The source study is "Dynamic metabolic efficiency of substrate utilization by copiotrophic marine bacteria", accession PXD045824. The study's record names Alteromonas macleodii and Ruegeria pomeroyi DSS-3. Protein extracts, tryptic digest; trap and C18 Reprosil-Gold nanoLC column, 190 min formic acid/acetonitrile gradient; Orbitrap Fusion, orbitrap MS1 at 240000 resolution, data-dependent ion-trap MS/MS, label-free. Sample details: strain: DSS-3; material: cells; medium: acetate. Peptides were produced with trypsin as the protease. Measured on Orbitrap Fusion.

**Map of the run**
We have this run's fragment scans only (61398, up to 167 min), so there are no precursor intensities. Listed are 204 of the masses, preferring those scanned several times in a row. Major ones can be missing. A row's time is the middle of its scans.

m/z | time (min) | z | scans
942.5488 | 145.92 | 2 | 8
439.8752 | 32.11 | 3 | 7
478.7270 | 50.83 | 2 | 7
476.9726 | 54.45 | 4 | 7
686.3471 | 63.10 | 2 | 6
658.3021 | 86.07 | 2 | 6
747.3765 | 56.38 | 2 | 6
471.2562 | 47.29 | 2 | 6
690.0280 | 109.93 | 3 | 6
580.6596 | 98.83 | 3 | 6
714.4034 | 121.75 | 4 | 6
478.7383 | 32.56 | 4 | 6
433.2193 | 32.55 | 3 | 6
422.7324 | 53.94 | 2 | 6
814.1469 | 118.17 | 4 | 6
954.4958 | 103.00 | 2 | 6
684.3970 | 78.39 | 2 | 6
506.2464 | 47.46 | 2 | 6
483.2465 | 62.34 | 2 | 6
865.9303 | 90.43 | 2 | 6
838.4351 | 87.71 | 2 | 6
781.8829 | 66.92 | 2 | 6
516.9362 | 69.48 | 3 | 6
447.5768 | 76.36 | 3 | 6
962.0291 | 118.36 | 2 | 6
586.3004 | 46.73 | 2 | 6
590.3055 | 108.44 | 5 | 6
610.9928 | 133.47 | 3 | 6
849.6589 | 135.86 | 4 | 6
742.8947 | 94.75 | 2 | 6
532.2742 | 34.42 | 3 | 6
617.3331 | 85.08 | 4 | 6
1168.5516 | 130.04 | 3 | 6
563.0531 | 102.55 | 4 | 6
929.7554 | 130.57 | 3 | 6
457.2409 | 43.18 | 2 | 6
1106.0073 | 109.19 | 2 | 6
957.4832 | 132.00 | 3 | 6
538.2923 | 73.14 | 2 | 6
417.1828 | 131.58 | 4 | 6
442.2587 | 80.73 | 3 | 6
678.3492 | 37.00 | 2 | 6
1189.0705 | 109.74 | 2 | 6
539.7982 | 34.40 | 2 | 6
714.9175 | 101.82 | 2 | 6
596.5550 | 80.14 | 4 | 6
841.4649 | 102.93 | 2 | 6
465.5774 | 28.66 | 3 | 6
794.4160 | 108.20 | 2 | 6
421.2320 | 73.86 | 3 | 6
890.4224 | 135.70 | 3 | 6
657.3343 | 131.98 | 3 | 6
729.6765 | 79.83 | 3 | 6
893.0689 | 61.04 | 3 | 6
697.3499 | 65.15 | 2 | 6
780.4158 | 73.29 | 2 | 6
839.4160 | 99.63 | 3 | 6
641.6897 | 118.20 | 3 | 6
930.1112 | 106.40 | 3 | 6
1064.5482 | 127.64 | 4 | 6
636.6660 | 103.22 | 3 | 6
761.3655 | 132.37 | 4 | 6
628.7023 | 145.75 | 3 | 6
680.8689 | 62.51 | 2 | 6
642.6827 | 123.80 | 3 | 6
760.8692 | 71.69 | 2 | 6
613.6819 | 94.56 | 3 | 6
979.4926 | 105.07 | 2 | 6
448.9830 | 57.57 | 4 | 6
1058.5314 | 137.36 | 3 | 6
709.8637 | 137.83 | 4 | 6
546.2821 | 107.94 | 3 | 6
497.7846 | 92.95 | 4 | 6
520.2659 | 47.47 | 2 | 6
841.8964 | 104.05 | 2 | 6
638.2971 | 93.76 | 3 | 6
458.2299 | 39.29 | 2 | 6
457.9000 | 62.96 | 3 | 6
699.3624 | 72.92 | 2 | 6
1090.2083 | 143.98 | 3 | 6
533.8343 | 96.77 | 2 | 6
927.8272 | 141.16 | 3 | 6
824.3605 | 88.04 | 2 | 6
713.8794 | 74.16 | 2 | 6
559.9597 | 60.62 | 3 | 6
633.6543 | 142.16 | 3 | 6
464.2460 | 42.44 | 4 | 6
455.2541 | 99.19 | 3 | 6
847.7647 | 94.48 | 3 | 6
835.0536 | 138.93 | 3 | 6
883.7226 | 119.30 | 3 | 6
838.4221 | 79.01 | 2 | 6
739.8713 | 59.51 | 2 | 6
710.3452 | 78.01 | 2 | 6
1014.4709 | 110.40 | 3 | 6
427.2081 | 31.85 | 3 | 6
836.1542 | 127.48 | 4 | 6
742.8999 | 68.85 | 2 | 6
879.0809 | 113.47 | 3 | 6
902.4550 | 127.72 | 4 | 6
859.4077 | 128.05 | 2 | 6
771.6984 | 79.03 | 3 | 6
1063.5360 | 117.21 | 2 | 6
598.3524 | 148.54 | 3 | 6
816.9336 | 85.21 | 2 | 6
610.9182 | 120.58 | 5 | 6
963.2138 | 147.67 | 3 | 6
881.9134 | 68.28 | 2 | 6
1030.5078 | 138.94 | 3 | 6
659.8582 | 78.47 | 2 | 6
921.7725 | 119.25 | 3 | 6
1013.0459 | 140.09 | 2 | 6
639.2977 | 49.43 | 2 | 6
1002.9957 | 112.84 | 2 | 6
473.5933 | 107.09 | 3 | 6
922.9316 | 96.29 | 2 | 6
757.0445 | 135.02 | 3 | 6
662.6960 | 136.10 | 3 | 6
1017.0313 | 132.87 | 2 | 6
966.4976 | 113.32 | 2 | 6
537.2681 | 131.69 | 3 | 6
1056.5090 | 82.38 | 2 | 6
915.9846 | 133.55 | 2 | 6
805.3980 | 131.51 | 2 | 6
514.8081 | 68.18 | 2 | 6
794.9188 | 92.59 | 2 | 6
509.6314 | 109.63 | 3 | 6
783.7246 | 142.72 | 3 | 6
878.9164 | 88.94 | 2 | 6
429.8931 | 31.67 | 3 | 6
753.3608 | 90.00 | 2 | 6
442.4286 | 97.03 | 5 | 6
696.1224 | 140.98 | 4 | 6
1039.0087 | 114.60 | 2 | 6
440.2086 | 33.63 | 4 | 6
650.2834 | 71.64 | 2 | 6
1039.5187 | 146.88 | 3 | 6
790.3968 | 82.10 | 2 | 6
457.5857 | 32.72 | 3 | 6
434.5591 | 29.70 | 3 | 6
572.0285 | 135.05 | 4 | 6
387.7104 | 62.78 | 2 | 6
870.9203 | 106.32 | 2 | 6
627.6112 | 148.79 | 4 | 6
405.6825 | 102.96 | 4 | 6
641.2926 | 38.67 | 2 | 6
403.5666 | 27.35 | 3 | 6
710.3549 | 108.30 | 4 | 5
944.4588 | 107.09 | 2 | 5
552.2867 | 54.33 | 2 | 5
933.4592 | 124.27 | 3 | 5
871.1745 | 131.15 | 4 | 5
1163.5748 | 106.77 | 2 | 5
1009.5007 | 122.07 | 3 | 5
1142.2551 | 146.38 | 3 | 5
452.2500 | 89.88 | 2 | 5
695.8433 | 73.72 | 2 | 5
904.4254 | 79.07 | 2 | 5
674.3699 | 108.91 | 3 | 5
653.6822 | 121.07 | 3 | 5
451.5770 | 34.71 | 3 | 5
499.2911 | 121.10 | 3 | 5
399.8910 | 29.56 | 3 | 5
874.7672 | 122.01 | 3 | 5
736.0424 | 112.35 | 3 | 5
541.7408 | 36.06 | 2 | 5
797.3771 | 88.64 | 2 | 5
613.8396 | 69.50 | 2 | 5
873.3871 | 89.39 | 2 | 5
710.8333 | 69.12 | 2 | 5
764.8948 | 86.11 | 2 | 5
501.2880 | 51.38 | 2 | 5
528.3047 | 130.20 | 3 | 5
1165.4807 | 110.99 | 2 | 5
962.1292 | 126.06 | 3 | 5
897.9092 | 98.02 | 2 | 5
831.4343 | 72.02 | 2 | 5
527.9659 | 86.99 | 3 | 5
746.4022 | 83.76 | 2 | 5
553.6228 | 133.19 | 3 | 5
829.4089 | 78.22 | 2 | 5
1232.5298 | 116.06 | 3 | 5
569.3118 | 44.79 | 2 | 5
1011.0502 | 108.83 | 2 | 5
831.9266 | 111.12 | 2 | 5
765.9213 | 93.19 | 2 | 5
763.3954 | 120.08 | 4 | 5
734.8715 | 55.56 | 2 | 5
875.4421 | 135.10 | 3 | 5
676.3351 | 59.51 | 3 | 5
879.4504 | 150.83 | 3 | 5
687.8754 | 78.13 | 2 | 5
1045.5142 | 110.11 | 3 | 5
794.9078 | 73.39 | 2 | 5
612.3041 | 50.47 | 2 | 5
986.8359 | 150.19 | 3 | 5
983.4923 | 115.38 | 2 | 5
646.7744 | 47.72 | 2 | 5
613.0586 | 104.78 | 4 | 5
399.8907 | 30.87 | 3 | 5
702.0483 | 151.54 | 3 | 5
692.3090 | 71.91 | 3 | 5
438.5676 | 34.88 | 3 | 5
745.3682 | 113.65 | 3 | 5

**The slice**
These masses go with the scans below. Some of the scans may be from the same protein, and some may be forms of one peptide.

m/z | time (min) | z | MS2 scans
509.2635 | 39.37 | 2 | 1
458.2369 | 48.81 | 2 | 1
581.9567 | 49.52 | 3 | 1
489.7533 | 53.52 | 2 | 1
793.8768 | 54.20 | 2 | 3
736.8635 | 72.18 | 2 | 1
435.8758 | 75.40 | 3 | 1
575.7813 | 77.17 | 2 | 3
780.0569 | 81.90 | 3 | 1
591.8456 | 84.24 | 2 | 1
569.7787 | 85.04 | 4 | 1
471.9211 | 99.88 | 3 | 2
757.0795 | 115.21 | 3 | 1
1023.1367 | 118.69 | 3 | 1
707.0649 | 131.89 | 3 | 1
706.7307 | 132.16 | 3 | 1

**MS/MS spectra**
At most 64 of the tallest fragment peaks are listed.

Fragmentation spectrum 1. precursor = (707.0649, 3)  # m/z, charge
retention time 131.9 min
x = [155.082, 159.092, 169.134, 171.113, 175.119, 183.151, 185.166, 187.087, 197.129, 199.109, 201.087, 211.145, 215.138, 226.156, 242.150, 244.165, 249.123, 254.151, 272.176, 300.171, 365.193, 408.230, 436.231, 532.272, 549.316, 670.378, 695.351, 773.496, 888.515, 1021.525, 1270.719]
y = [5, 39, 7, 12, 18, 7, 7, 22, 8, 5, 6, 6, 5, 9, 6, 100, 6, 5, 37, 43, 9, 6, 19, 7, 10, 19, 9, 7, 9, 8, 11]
Fragment assignments: [(155.082, "GP internal"), (159.092, "imm. W"), (183.151, "PI-CO internal"), (211.145, "PI internal"), (226.156, "y2-H2O"), (244.165, "y2"), (272.176, "a2"), (300.171, "b2"), (365.193, "LNH internal"), (436.231, "ALNH internal"), (773.496, "y7"), (888.515, "y8"), (1270.719, "y12")]
Top candidate: LWALNHIDGPIDGVLFIPK with an M+1 precursor
ID confidence: high

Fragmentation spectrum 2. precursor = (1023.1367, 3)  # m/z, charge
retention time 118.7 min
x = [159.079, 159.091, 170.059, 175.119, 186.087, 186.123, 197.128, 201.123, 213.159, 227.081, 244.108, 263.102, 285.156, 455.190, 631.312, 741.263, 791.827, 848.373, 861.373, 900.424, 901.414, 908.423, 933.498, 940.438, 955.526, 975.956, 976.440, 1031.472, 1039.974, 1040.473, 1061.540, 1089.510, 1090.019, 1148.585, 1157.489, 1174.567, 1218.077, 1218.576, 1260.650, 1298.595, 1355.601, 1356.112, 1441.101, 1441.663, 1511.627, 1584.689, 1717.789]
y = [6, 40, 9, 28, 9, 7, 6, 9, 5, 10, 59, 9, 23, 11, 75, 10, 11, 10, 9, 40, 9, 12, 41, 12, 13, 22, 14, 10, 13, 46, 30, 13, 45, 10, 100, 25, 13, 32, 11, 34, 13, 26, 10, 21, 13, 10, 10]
Fragment assignments: none made
Top candidate: unassigned

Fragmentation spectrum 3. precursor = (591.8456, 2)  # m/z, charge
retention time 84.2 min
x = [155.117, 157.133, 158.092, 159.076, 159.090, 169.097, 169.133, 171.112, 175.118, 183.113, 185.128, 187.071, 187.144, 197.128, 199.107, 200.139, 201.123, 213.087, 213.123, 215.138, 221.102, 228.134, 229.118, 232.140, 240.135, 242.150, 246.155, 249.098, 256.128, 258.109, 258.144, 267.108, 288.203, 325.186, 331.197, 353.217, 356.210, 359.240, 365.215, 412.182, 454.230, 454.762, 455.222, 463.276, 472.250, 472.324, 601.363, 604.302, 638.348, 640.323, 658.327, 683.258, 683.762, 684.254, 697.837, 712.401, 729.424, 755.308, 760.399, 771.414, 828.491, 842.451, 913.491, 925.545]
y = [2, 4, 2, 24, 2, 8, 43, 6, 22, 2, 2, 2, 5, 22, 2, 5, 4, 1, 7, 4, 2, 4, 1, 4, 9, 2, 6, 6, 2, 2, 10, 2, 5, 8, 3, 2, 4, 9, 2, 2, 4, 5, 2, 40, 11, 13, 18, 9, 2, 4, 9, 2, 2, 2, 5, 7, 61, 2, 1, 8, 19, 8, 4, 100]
Fragment assignments: [(157.133, "LA-CO internal"), (158.092, "y1-NH3"), (159.076, "b2"), (169.133, "VP-CO internal"), (175.118, "y1"), (185.128, "LA internal"), (197.128, "VP internal"), (200.139, "VQ-CO internal"), (228.134, "VQ internal"), (240.135, "b3-H2O"), (258.109, "QE internal"), (258.144, "b3"), (288.203, "y2"), (325.186, "PVQ internal"), (353.217, "GVPV internal"), (356.210, "y6-H2O 2+"), (359.240, "y3"), (365.215, "y6 2+"), (454.230, "PVQE internal"), (454.762, "y8-NH3 2+"), (463.276, "y8 2+"), (472.324, "y4"), (601.363, "y5"), (638.348, "PVQELA internal"), (712.401, "y6-NH3"), (729.424, "y6"), (828.491, "y7"), (925.545, "y8")]
Top candidate: TGVPVQELALR
ID confidence: very high

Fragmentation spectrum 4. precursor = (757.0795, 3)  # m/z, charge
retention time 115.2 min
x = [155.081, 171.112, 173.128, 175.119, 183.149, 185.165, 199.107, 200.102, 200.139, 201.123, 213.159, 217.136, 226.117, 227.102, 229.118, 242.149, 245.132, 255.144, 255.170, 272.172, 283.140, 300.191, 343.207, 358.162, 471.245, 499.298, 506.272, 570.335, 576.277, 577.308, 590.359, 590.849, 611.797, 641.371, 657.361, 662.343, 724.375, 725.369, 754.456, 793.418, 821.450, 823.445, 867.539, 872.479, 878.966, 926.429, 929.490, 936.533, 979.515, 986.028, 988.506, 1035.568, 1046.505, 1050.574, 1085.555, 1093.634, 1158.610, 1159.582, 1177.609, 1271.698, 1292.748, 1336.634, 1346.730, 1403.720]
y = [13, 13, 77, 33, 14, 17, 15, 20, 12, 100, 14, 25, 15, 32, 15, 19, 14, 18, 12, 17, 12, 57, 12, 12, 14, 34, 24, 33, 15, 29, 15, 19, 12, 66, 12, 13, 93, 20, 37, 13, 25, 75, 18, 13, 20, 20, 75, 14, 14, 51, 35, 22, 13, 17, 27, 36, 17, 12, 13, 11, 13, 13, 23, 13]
Fragment assignments: [(201.123, "a2"), (229.118, "b2"), (358.162, "b3"), (471.245, "b4"), (662.343, "y6"), (793.418, "y16 2+"), (872.479, "y8"), (929.490, "y9")]
Top candidate: VEELIVPGQGFGLGPITQGTQK with an M+1 precursor
ID confidence: high

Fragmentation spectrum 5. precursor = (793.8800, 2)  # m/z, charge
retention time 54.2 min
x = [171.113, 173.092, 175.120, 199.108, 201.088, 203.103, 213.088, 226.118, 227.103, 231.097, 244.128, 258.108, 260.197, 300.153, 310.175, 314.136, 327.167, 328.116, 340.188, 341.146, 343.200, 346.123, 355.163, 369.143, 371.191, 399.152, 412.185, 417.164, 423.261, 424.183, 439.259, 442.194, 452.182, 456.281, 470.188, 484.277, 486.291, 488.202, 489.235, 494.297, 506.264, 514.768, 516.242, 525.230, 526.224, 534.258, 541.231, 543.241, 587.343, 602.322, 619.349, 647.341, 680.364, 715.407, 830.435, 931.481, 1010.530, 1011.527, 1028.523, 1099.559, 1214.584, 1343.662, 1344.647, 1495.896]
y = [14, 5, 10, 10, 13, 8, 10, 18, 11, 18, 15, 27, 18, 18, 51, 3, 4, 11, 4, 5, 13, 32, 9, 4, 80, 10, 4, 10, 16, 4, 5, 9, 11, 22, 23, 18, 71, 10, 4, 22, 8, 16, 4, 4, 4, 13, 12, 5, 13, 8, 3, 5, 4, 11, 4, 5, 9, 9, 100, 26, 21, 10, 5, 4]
Fragment assignments: [(226.118, "b3-H2O"), (244.128, "b3"), (260.197, "y2"), (314.136, "PTD internal"), (327.167, "QTP internal"), (328.116, "TED-H2O internal"), (340.188, "PEI internal"), (346.123, "TED internal"), (355.163, "b4-H2O"), (417.164, "ATED internal"), (442.194, "PTDQ internal"), (470.188, "b5-H2O"), (486.291, "y4"), (488.202, "b5"), (514.768, "y9 2+"), (541.231, "b6-H2O"), (543.241, "PTDQT internal"), (587.343, "y5"), (715.407, "y6"), (830.435, "y7"), (931.481, "y8"), (1010.530, "y9-H2O"), (1011.527, "y9-H2O M+1"), (1028.523, "y9"), (1099.559, "y10"), (1214.584, "y11")]
Top candidate: AATEDAPTDQTPEIK
ID confidence: very high

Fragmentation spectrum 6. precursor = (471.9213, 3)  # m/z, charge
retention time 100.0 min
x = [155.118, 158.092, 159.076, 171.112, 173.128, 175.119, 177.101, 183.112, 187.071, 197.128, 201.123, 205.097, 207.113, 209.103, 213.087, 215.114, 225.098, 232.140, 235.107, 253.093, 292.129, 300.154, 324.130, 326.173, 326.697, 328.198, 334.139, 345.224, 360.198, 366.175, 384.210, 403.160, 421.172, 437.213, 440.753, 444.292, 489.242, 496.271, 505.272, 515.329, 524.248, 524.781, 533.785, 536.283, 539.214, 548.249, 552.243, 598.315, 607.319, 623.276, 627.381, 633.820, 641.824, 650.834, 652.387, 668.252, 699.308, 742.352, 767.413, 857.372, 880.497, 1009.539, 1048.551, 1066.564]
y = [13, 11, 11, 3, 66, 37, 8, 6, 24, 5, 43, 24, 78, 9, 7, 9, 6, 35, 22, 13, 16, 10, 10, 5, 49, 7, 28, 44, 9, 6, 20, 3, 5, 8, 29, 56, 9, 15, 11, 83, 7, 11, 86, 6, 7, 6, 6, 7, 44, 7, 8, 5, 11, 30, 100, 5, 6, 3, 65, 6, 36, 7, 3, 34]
Fragment assignments: [(158.092, "y1-NH3"), (159.076, "GE-CO internal"), (171.112, "AV internal"), (173.128, "a2"), (175.119, "y1"), (177.101, "FG-CO internal"), (183.112, "b2-H2O"), (187.071, "GE internal"), (201.123, "b2"), (205.097, "FG internal"), (207.113, "SF-CO internal"), (209.103, "HA internal"), (215.114, "y2-NH3"), (225.098, "DH-CO internal"), (232.140, "y2"), (235.107, "SF internal"), (253.093, "DH internal"), (292.129, "SFG internal"), (300.154, "GEL internal"), (324.130, "DHA internal"), (326.697, "y6 2+"), (328.198, "y3-NH3"), (334.139, "FGE internal"), (345.224, "y3"), (366.175, "LDH internal"), (384.210, "y7 2+"), (421.172, "SFGE internal"), (437.213, "LDHA internal"), (440.753, "y8 2+"), (444.292, "y4"), (496.271, "y9-H2O 2+"), (505.272, "y9 2+"), (515.329, "y5"), (524.781, "y10-H2O 2+"), (533.785, "y10 2+"), (598.315, "y11-H2O 2+"), (607.319, "y11 2+"), (641.824, "y12-H2O 2+"), (650.834, "y12 2+"), (652.387, "y6"), (767.413, "y7"), (880.497, "y8"), (1009.539, "y9"), (1048.551, "y10-H2O"), (1066.564, "y10")]
Top candidate: LSFGELDHAVIGR
ID confidence: very high

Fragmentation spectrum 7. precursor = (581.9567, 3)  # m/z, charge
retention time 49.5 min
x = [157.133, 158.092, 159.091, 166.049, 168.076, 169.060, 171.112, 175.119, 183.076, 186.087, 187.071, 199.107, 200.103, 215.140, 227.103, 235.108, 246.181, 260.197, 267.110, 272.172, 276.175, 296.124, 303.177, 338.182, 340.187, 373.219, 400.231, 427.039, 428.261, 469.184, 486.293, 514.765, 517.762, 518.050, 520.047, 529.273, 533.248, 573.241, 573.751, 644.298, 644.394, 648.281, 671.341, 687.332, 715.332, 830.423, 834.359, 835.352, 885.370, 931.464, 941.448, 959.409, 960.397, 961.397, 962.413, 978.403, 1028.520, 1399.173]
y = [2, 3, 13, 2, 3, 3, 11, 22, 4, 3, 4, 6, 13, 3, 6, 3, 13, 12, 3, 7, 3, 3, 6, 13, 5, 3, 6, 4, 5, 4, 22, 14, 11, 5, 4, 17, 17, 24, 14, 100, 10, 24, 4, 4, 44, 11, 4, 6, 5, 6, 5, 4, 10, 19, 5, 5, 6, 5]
Fragment assignments: [(260.197, "y2"), (340.187, "PEI internal"), (400.231, "b4"), (486.293, "y4"), (514.765, "y9 2+"), (529.273, "b5"), (644.298, "b6"), (715.332, "b7"), (830.423, "y7"), (931.464, "y8"), (1028.520, "y9")]
Top candidate: RAATEDAPTDQTPEIK with an M+1 precursor
ID confidence: very high

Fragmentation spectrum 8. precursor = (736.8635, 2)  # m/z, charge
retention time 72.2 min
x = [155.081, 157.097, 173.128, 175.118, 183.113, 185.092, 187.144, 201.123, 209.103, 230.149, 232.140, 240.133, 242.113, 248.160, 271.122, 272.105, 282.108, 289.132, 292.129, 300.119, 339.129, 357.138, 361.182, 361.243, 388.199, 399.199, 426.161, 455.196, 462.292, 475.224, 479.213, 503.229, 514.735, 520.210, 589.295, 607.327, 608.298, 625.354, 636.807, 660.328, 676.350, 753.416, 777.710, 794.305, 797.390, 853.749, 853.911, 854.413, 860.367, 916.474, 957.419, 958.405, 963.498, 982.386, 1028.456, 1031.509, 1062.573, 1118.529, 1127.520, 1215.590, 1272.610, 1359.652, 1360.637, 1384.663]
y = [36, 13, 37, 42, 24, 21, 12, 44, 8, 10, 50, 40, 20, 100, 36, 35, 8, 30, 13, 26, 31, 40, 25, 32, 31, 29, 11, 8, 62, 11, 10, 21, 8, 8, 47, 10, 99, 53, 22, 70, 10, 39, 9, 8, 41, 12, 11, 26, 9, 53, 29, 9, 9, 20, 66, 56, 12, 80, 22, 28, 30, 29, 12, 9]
Fragment assignments: [(155.081, "GP internal"), (157.097, "PS-CO internal"), (173.128, "a2"), (183.113, "b2-H2O"), (185.092, "PS internal"), (201.123, "b2"), (230.149, "a3"), (240.133, "b3-H2O"), (242.113, "SGP internal"), (248.160, "y2"), (282.108, "PSD-H2O internal"), (292.129, "YQ internal"), (300.119, "PSD internal"), (357.138, "GPSD internal"), (361.243, "y3"), (455.196, "YQY internal"), (462.292, "y4"), (608.298, "y10 2+"), (625.354, "y5"), (636.807, "y11 2+"), (753.416, "y6"), (916.474, "y7"), (1031.509, "y8"), (1118.529, "y9"), (1215.590, "y10"), (1272.610, "y11"), (1359.652, "y12")]
Top candidate: LSGPSDYQYTITK
ID confidence: very high
Looks chimeric with: C(+57.02)KVDLPRPQQQPDGSLVAC(+57.02)HAVEEGR [z=4] - y1 175.118, y2 232.140, b2 289.132, y3 361.182, b3 388.199, b4 503.229, y5 589.295, y6 660.328, y7 797.390, y8 957.419, y9 1028.456, y10 1127.520, y13 1384.663

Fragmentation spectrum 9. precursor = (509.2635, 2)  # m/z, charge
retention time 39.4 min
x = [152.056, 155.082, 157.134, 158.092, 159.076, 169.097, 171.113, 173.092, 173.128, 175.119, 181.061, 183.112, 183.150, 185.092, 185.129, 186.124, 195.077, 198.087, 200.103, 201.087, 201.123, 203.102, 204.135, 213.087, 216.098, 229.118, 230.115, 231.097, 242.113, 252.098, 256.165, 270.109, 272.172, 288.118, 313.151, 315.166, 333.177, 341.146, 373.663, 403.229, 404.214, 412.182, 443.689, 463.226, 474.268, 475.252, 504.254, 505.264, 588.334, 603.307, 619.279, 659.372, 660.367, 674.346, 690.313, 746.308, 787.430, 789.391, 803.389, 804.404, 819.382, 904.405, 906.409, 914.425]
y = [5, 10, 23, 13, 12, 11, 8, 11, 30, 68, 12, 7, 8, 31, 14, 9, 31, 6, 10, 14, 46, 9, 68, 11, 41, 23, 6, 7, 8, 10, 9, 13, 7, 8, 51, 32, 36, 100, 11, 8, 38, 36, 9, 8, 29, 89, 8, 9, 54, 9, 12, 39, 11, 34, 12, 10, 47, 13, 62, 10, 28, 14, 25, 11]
Fragment assignments: [(157.134, "AL-CO internal"), (159.076, "TG internal"), (173.092, "AE-CO internal"), (185.129, "AL internal"), (186.124, "y2-H2O"), (200.103, "GAA internal"), (201.087, "AE internal"), (203.102, "a2"), (204.135, "y2"), (213.087, "b2-H2O"), (230.115, "TGA internal"), (231.097, "b2"), (256.165, "AAL internal"), (270.109, "b3-H2O"), (288.118, "b3"), (315.166, "y3-H2O"), (333.177, "y3"), (341.146, "b4-H2O"), (404.214, "y4"), (412.182, "b5-H2O"), (475.252, "y5"), (588.334, "y6"), (659.372, "y7"), (787.430, "y9")]
Top candidate: ETGAALAAEGK
ID confidence: very high

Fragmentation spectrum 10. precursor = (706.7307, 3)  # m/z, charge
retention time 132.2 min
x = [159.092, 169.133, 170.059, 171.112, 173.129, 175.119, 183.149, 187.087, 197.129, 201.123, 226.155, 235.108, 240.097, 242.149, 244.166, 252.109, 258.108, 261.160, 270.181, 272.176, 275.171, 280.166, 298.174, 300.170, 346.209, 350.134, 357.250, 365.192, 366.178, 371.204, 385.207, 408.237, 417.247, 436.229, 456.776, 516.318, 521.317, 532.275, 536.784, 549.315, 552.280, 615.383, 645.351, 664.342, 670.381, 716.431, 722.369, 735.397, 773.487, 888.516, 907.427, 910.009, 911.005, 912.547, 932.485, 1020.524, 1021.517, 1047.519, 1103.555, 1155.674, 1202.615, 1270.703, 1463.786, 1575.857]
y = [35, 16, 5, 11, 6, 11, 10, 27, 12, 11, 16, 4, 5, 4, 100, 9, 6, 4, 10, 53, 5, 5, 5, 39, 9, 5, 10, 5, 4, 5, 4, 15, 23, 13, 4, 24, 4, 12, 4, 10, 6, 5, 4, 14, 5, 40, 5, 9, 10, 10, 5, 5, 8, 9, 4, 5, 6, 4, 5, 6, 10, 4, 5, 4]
Fragment assignments: [(159.092, "imm. W"), (226.155, "y2-H2O"), (244.166, "y2"), (252.109, "NH internal"), (261.160, "LF internal"), (270.181, "GVL internal"), (272.176, "a2"), (300.170, "b2"), (357.250, "y3"), (365.192, "LNH internal"), (366.178, "HID internal"), (371.204, "b3"), (385.207, "IDGV internal"), (436.229, "ALNH internal"), (664.342, "b12-H2O 2+"), (735.397, "b6"), (773.487, "y7"), (888.516, "y8"), (910.009, "y17 2+"), (1020.524, "b9"), (1155.674, "y11"), (1270.703, "y12")]
Top candidate: LWALNHIDGPIDGVLFIPK
ID confidence: very high
Looks chimeric with: GAEQSFDISADLHELAETPVTVVAAGAK [z=4] - b3 258.108, y3 275.171, y4 346.209, y5 417.247, y7 615.383, y8 716.431, y10 912.547

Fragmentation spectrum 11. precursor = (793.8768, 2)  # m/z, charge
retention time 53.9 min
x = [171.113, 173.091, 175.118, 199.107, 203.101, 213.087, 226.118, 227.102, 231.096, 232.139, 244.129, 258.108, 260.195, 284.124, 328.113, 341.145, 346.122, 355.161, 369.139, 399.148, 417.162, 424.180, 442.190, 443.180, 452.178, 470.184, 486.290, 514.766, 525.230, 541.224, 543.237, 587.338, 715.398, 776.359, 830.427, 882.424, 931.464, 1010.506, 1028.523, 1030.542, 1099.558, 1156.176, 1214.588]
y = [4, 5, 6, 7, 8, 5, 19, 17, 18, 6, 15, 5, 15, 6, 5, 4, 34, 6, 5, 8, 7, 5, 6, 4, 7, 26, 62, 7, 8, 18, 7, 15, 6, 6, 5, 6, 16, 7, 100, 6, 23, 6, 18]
Same precursor as scan 5 and at about the same time. Shared peaks include scan 5's y5, y6, y7, y8, y9, y9 2+, y10 and y11.
Fragment assignments: [(171.113, "PT-CO internal"), (173.091, "AT internal"), (199.107, "PT internal"), (203.101, "TE-CO internal"), (213.087, "TE-H2O internal"), (226.118, "b3-H2O"), (227.102, "PE internal"), (231.096, "TE internal"), (244.129, "b3"), (260.195, "y2"), (284.124, "DAP internal"), (328.113, "TED-H2O internal"), (346.122, "TED internal"), (355.161, "b4-H2O"), (417.162, "ATED internal"), (442.190, "PTDQ internal"), (470.184, "b5-H2O"), (486.290, "y4"), (514.766, "y9 2+"), (541.224, "b6-H2O"), (543.237, "PTDQT internal"), (587.338, "y5"), (715.398, "y6"), (830.427, "y7"), (931.464, "y8"), (1010.506, "y9-H2O"), (1028.523, "y9"), (1099.558, "y10"), (1214.588, "y11")]
Top candidate: AATEDAPTDQTPEIK
ID confidence: very high

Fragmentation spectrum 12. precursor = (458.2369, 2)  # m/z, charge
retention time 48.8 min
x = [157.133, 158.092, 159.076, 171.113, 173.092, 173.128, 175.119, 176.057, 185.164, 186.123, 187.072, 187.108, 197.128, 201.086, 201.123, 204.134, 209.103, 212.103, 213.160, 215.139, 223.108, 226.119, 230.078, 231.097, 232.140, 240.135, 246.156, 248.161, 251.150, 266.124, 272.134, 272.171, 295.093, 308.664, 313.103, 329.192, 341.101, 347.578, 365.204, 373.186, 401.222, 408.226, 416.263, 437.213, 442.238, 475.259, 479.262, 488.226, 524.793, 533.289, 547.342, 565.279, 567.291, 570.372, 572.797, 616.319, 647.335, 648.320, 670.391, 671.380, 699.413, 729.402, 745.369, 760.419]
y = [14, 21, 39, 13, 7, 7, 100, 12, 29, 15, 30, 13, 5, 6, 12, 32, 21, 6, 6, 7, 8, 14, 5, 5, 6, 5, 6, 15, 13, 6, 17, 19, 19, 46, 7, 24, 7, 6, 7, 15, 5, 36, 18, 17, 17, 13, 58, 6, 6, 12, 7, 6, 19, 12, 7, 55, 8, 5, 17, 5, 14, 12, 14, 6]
Fragment assignments: [(159.076, "a2"), (186.123, "y2-H2O"), (187.072, "b2"), (187.108, "y2-NH3"), (204.134, "y2"), (240.135, "y5 2+"), (266.124, "HAG internal"), (308.664, "y6 2+"), (365.204, "y7 2+"), (408.226, "y4"), (437.213, "b4"), (479.262, "y5"), (565.279, "b6"), (616.319, "y6"), (729.402, "y7")]
Top candidate: DAIHAGFGK
ID confidence: very high

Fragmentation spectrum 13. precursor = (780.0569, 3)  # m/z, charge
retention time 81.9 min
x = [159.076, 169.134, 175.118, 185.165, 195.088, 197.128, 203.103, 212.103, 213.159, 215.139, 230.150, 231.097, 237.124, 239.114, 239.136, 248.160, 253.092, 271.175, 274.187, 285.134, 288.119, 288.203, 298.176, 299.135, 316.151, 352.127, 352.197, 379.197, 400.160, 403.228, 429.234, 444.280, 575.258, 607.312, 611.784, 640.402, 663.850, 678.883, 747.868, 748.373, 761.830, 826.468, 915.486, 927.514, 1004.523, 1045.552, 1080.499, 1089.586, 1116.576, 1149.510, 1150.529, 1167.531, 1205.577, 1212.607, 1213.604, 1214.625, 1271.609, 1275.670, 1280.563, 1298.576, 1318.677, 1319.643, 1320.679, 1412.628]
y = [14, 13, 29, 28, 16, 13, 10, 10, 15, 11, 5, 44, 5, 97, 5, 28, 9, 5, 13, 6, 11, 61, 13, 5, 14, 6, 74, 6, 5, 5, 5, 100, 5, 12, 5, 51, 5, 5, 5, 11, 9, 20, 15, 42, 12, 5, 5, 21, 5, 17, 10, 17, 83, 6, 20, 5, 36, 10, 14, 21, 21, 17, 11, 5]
Fragment assignments: [(185.165, "a2"), (213.159, "b2"), (230.150, "y2-H2O"), (248.160, "y2"), (288.119, "TGE internal"), (298.176, "PVT internal"), (444.280, "y4"), (575.258, "b11-H2O 2+"), (640.402, "y6"), (826.468, "y8"), (927.514, "y9"), (1080.499, "b10"), (1149.510, "b11-H2O"), (1167.531, "b11"), (1280.563, "b12-H2O"), (1298.576, "b12")]
Top candidate: VLDGQSHVDESMITGEPVPVTK
ID confidence: high

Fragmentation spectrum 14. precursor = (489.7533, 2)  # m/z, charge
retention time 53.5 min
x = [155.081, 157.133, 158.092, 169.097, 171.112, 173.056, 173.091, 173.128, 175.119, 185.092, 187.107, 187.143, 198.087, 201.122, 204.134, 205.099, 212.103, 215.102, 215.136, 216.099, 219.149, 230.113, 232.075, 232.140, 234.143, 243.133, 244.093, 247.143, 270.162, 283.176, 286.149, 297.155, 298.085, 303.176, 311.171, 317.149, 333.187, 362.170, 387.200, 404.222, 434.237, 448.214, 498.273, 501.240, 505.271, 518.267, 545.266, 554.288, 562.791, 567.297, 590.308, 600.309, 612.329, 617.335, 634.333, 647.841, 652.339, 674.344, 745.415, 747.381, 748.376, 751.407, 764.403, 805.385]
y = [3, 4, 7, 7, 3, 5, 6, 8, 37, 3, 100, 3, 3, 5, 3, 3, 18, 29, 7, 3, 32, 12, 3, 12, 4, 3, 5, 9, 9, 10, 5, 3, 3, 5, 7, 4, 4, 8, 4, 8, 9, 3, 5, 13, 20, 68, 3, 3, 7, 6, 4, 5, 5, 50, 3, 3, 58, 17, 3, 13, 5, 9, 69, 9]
Fragment assignments: [(158.092, "y1-NH3"), (175.119, "y1"), (187.107, "a2"), (198.087, "NT-H2O internal"), (212.103, "TQ-H2O internal"), (215.102, "b2"), (216.099, "NT internal"), (219.149, "VF-CO internal"), (230.113, "TQ internal"), (247.143, "VF internal"), (286.149, "y2-NH3"), (303.176, "y2"), (362.170, "b3"), (387.200, "y3-NH3"), (404.222, "y3"), (501.240, "y4-NH3"), (518.267, "y4"), (600.309, "y5-NH3"), (617.335, "y5"), (747.381, "y6-NH3"), (764.403, "y6")]
Top candidate: DVFVNTQR
ID confidence: very high

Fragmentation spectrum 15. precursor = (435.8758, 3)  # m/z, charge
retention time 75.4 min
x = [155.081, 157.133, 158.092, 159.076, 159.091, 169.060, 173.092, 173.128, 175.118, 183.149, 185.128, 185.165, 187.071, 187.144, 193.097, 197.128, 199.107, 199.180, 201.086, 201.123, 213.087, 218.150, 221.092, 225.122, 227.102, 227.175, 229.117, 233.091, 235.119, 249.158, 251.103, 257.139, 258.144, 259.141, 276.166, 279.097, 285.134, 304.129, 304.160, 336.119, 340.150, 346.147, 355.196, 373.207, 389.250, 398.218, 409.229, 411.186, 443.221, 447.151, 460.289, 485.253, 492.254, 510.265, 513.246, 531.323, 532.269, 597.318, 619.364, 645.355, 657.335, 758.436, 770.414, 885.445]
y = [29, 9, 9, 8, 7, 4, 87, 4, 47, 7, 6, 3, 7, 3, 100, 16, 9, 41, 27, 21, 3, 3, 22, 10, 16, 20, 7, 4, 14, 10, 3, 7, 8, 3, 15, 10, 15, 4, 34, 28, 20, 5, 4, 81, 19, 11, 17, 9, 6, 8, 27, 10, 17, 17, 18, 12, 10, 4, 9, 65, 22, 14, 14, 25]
Fragment assignments: [(173.092, "a2"), (201.086, "b2"), (258.144, "y2-H2O"), (336.119, "GYD internal"), (355.196, "y3-H2O"), (373.207, "y3"), (398.218, "IFH internal"), (443.221, "y7 2+"), (492.254, "y4-H2O"), (510.265, "y4"), (513.246, "DIFH internal"), (657.335, "y5"), (770.414, "y6"), (885.445, "y7")]
Top candidate: AEGYDIFHPEK
ID confidence: very high

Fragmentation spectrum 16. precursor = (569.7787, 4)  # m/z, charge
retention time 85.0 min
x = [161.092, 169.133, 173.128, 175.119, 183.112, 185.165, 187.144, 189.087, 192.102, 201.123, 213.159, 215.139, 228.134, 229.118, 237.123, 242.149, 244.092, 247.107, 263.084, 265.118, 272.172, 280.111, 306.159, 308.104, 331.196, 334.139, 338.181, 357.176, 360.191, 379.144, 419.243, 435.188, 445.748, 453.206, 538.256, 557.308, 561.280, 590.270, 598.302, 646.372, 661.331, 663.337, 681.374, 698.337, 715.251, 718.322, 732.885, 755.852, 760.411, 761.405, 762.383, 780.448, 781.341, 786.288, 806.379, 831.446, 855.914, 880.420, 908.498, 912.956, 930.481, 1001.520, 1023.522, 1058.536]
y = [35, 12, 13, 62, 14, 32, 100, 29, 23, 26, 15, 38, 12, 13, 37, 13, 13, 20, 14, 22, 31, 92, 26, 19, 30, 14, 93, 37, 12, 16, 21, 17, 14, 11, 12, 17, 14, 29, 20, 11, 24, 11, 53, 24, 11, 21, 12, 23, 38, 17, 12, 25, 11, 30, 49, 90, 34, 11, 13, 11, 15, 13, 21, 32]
Fragment assignments: [(161.092, "a2"), (175.119, "y1"), (189.087, "b2"), (228.134, "GAV internal"), (334.139, "b3-H2O"), (338.181, "y2"), (435.188, "b4-H2O"), (590.270, "y4"), (598.302, "y10 2+"), (698.337, "y12 2+"), (718.322, "y5"), (755.852, "y13 2+"), (806.379, "y14 2+"), (855.914, "y15 2+"), (930.481, "y7"), (1001.520, "y8"), (1058.536, "y9")]
Top candidate: STYTIVTDAEHGAVIQHDYR
ID confidence: very high
Looks chimeric with: IDQVIYVMR [z=2] - b2 229.118, y2 306.159, b3 357.176, y5 681.374, y6 780.448, y7 908.498, y8 1023.522

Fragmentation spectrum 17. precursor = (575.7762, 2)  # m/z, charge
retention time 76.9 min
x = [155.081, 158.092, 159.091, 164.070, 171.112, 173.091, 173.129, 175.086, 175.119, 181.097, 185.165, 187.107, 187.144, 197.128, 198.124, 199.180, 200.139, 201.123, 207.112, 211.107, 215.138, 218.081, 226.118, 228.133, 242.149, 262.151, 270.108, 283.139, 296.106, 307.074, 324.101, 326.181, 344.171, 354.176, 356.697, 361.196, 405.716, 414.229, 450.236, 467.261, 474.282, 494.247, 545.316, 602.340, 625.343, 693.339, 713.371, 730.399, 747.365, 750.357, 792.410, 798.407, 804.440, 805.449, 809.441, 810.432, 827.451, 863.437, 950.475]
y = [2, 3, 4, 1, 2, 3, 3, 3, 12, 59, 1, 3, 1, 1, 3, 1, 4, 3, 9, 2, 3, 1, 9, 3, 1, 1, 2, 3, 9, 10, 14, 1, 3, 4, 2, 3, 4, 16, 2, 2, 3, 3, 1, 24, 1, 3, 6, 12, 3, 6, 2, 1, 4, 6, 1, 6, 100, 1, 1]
Fragment assignments: [(158.092, "y1-NH3"), (159.091, "imm. W"), (175.119, "y1"), (198.124, "PQ-CO internal"), (226.118, "PQ internal"), (242.149, "GAL internal"), (283.139, "PQG internal"), (296.106, "a2"), (324.101, "b2"), (344.171, "y2-NH3"), (354.176, "PQGA internal"), (361.196, "y2"), (405.716, "y7-NH3 2+"), (414.229, "y7 2+"), (467.261, "PQGAL internal"), (474.282, "y3"), (494.247, "y8 2+"), (545.316, "y4"), (602.340, "y5"), (713.371, "y6-NH3"), (730.399, "y6"), (810.432, "y7-NH3"), (827.451, "y7")]
Top candidate: YC(+57.02)PQGALWR
ID confidence: very high
Looks chimeric with: EASLGPNFGMK [z=2] - y6 693.339, y7 750.357, y8 863.437, y9 950.475

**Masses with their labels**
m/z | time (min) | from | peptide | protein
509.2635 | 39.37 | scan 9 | ETGAALAAEGK | Copper-translocating P-type ATPase (Q5LVA8)
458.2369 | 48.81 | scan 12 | DAIHAGFGK | Glycosyltransferase 61 catalytic domain-containing protein (Q5LLQ7)
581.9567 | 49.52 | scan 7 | RAATEDAPTDQTPEIK with an M+1 precursor | Glycosyltransferase 61 catalytic domain-containing protein (Q5LLQ7)
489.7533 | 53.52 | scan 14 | DVFVNTQR | Carbohydrate kinase, pfkB family (Q5LSS2)
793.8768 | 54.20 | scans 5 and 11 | AATEDAPTDQTPEIK | Glycosyltransferase 61 catalytic domain-containing protein (Q5LLQ7)
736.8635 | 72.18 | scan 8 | LSGPSDYQYTITK | Carbohydrate kinase, pfkB family (Q5LSS2)
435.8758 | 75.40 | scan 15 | AEGYDIFHPEK | Glycosyltransferase 61 catalytic domain-containing protein (Q5LLQ7)
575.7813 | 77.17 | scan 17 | YC(+57.02)PQGALWR | Glycosyltransferase 61 catalytic domain-containing protein (Q5LLQ7)
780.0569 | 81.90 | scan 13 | VLDGQSHVDESMITGEPVPVTK | Copper-translocating P-type ATPase (Q5LVA8)
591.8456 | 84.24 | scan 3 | TGVPVQELALR | Carbohydrate kinase, pfkB family (Q5LSS2)
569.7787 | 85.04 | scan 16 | STYTIVTDAEHGAVIQHDYR | Carbohydrate kinase, pfkB family (Q5LSS2)
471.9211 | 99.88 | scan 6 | LSFGELDHAVIGR | Glycosyltransferase 61 catalytic domain-containing protein (Q5LLQ7)
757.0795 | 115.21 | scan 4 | VEELIVPGQGFGLGPITQGTQK with an M+1 precursor | Glycosyltransferase 61 catalytic domain-containing protein (Q5LLQ7)
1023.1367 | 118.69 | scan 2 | no label | -
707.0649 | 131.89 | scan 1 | LWALNHIDGPIDGVLFIPK with an M+1 precursor | Glycosyltransferase 61 catalytic domain-containing protein (Q5LLQ7)
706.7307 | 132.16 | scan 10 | LWALNHIDGPIDGVLFIPK | Glycosyltransferase 61 catalytic domain-containing protein (Q5LLQ7)

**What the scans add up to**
- Scans 1, 4, 5, 6, 7, 10, 11, 12, 15 and 17: 8 peptides of Glycosyltransferase 61 catalytic domain-containing protein (SPO3864, Q5LLQ7). These scans cover residues 55-63, 107-125, 159-180, 183-191, 227-237, 321-333 and 392-407 of its 409 residues.
- Scans 3, 8, 14 and 16: 4 peptides of Carbohydrate kinase, pfkB family (SPO1694, Q5LSS2). These scans cover residues 29-49, 209-219 and 226-245 of its 320 residues.
- Scans 9 and 13: 2 peptides of Copper-translocating P-type ATPase (SPO0794, Q5LVA8). These scans cover residues 337-358 and 595-605 of its 828 residues.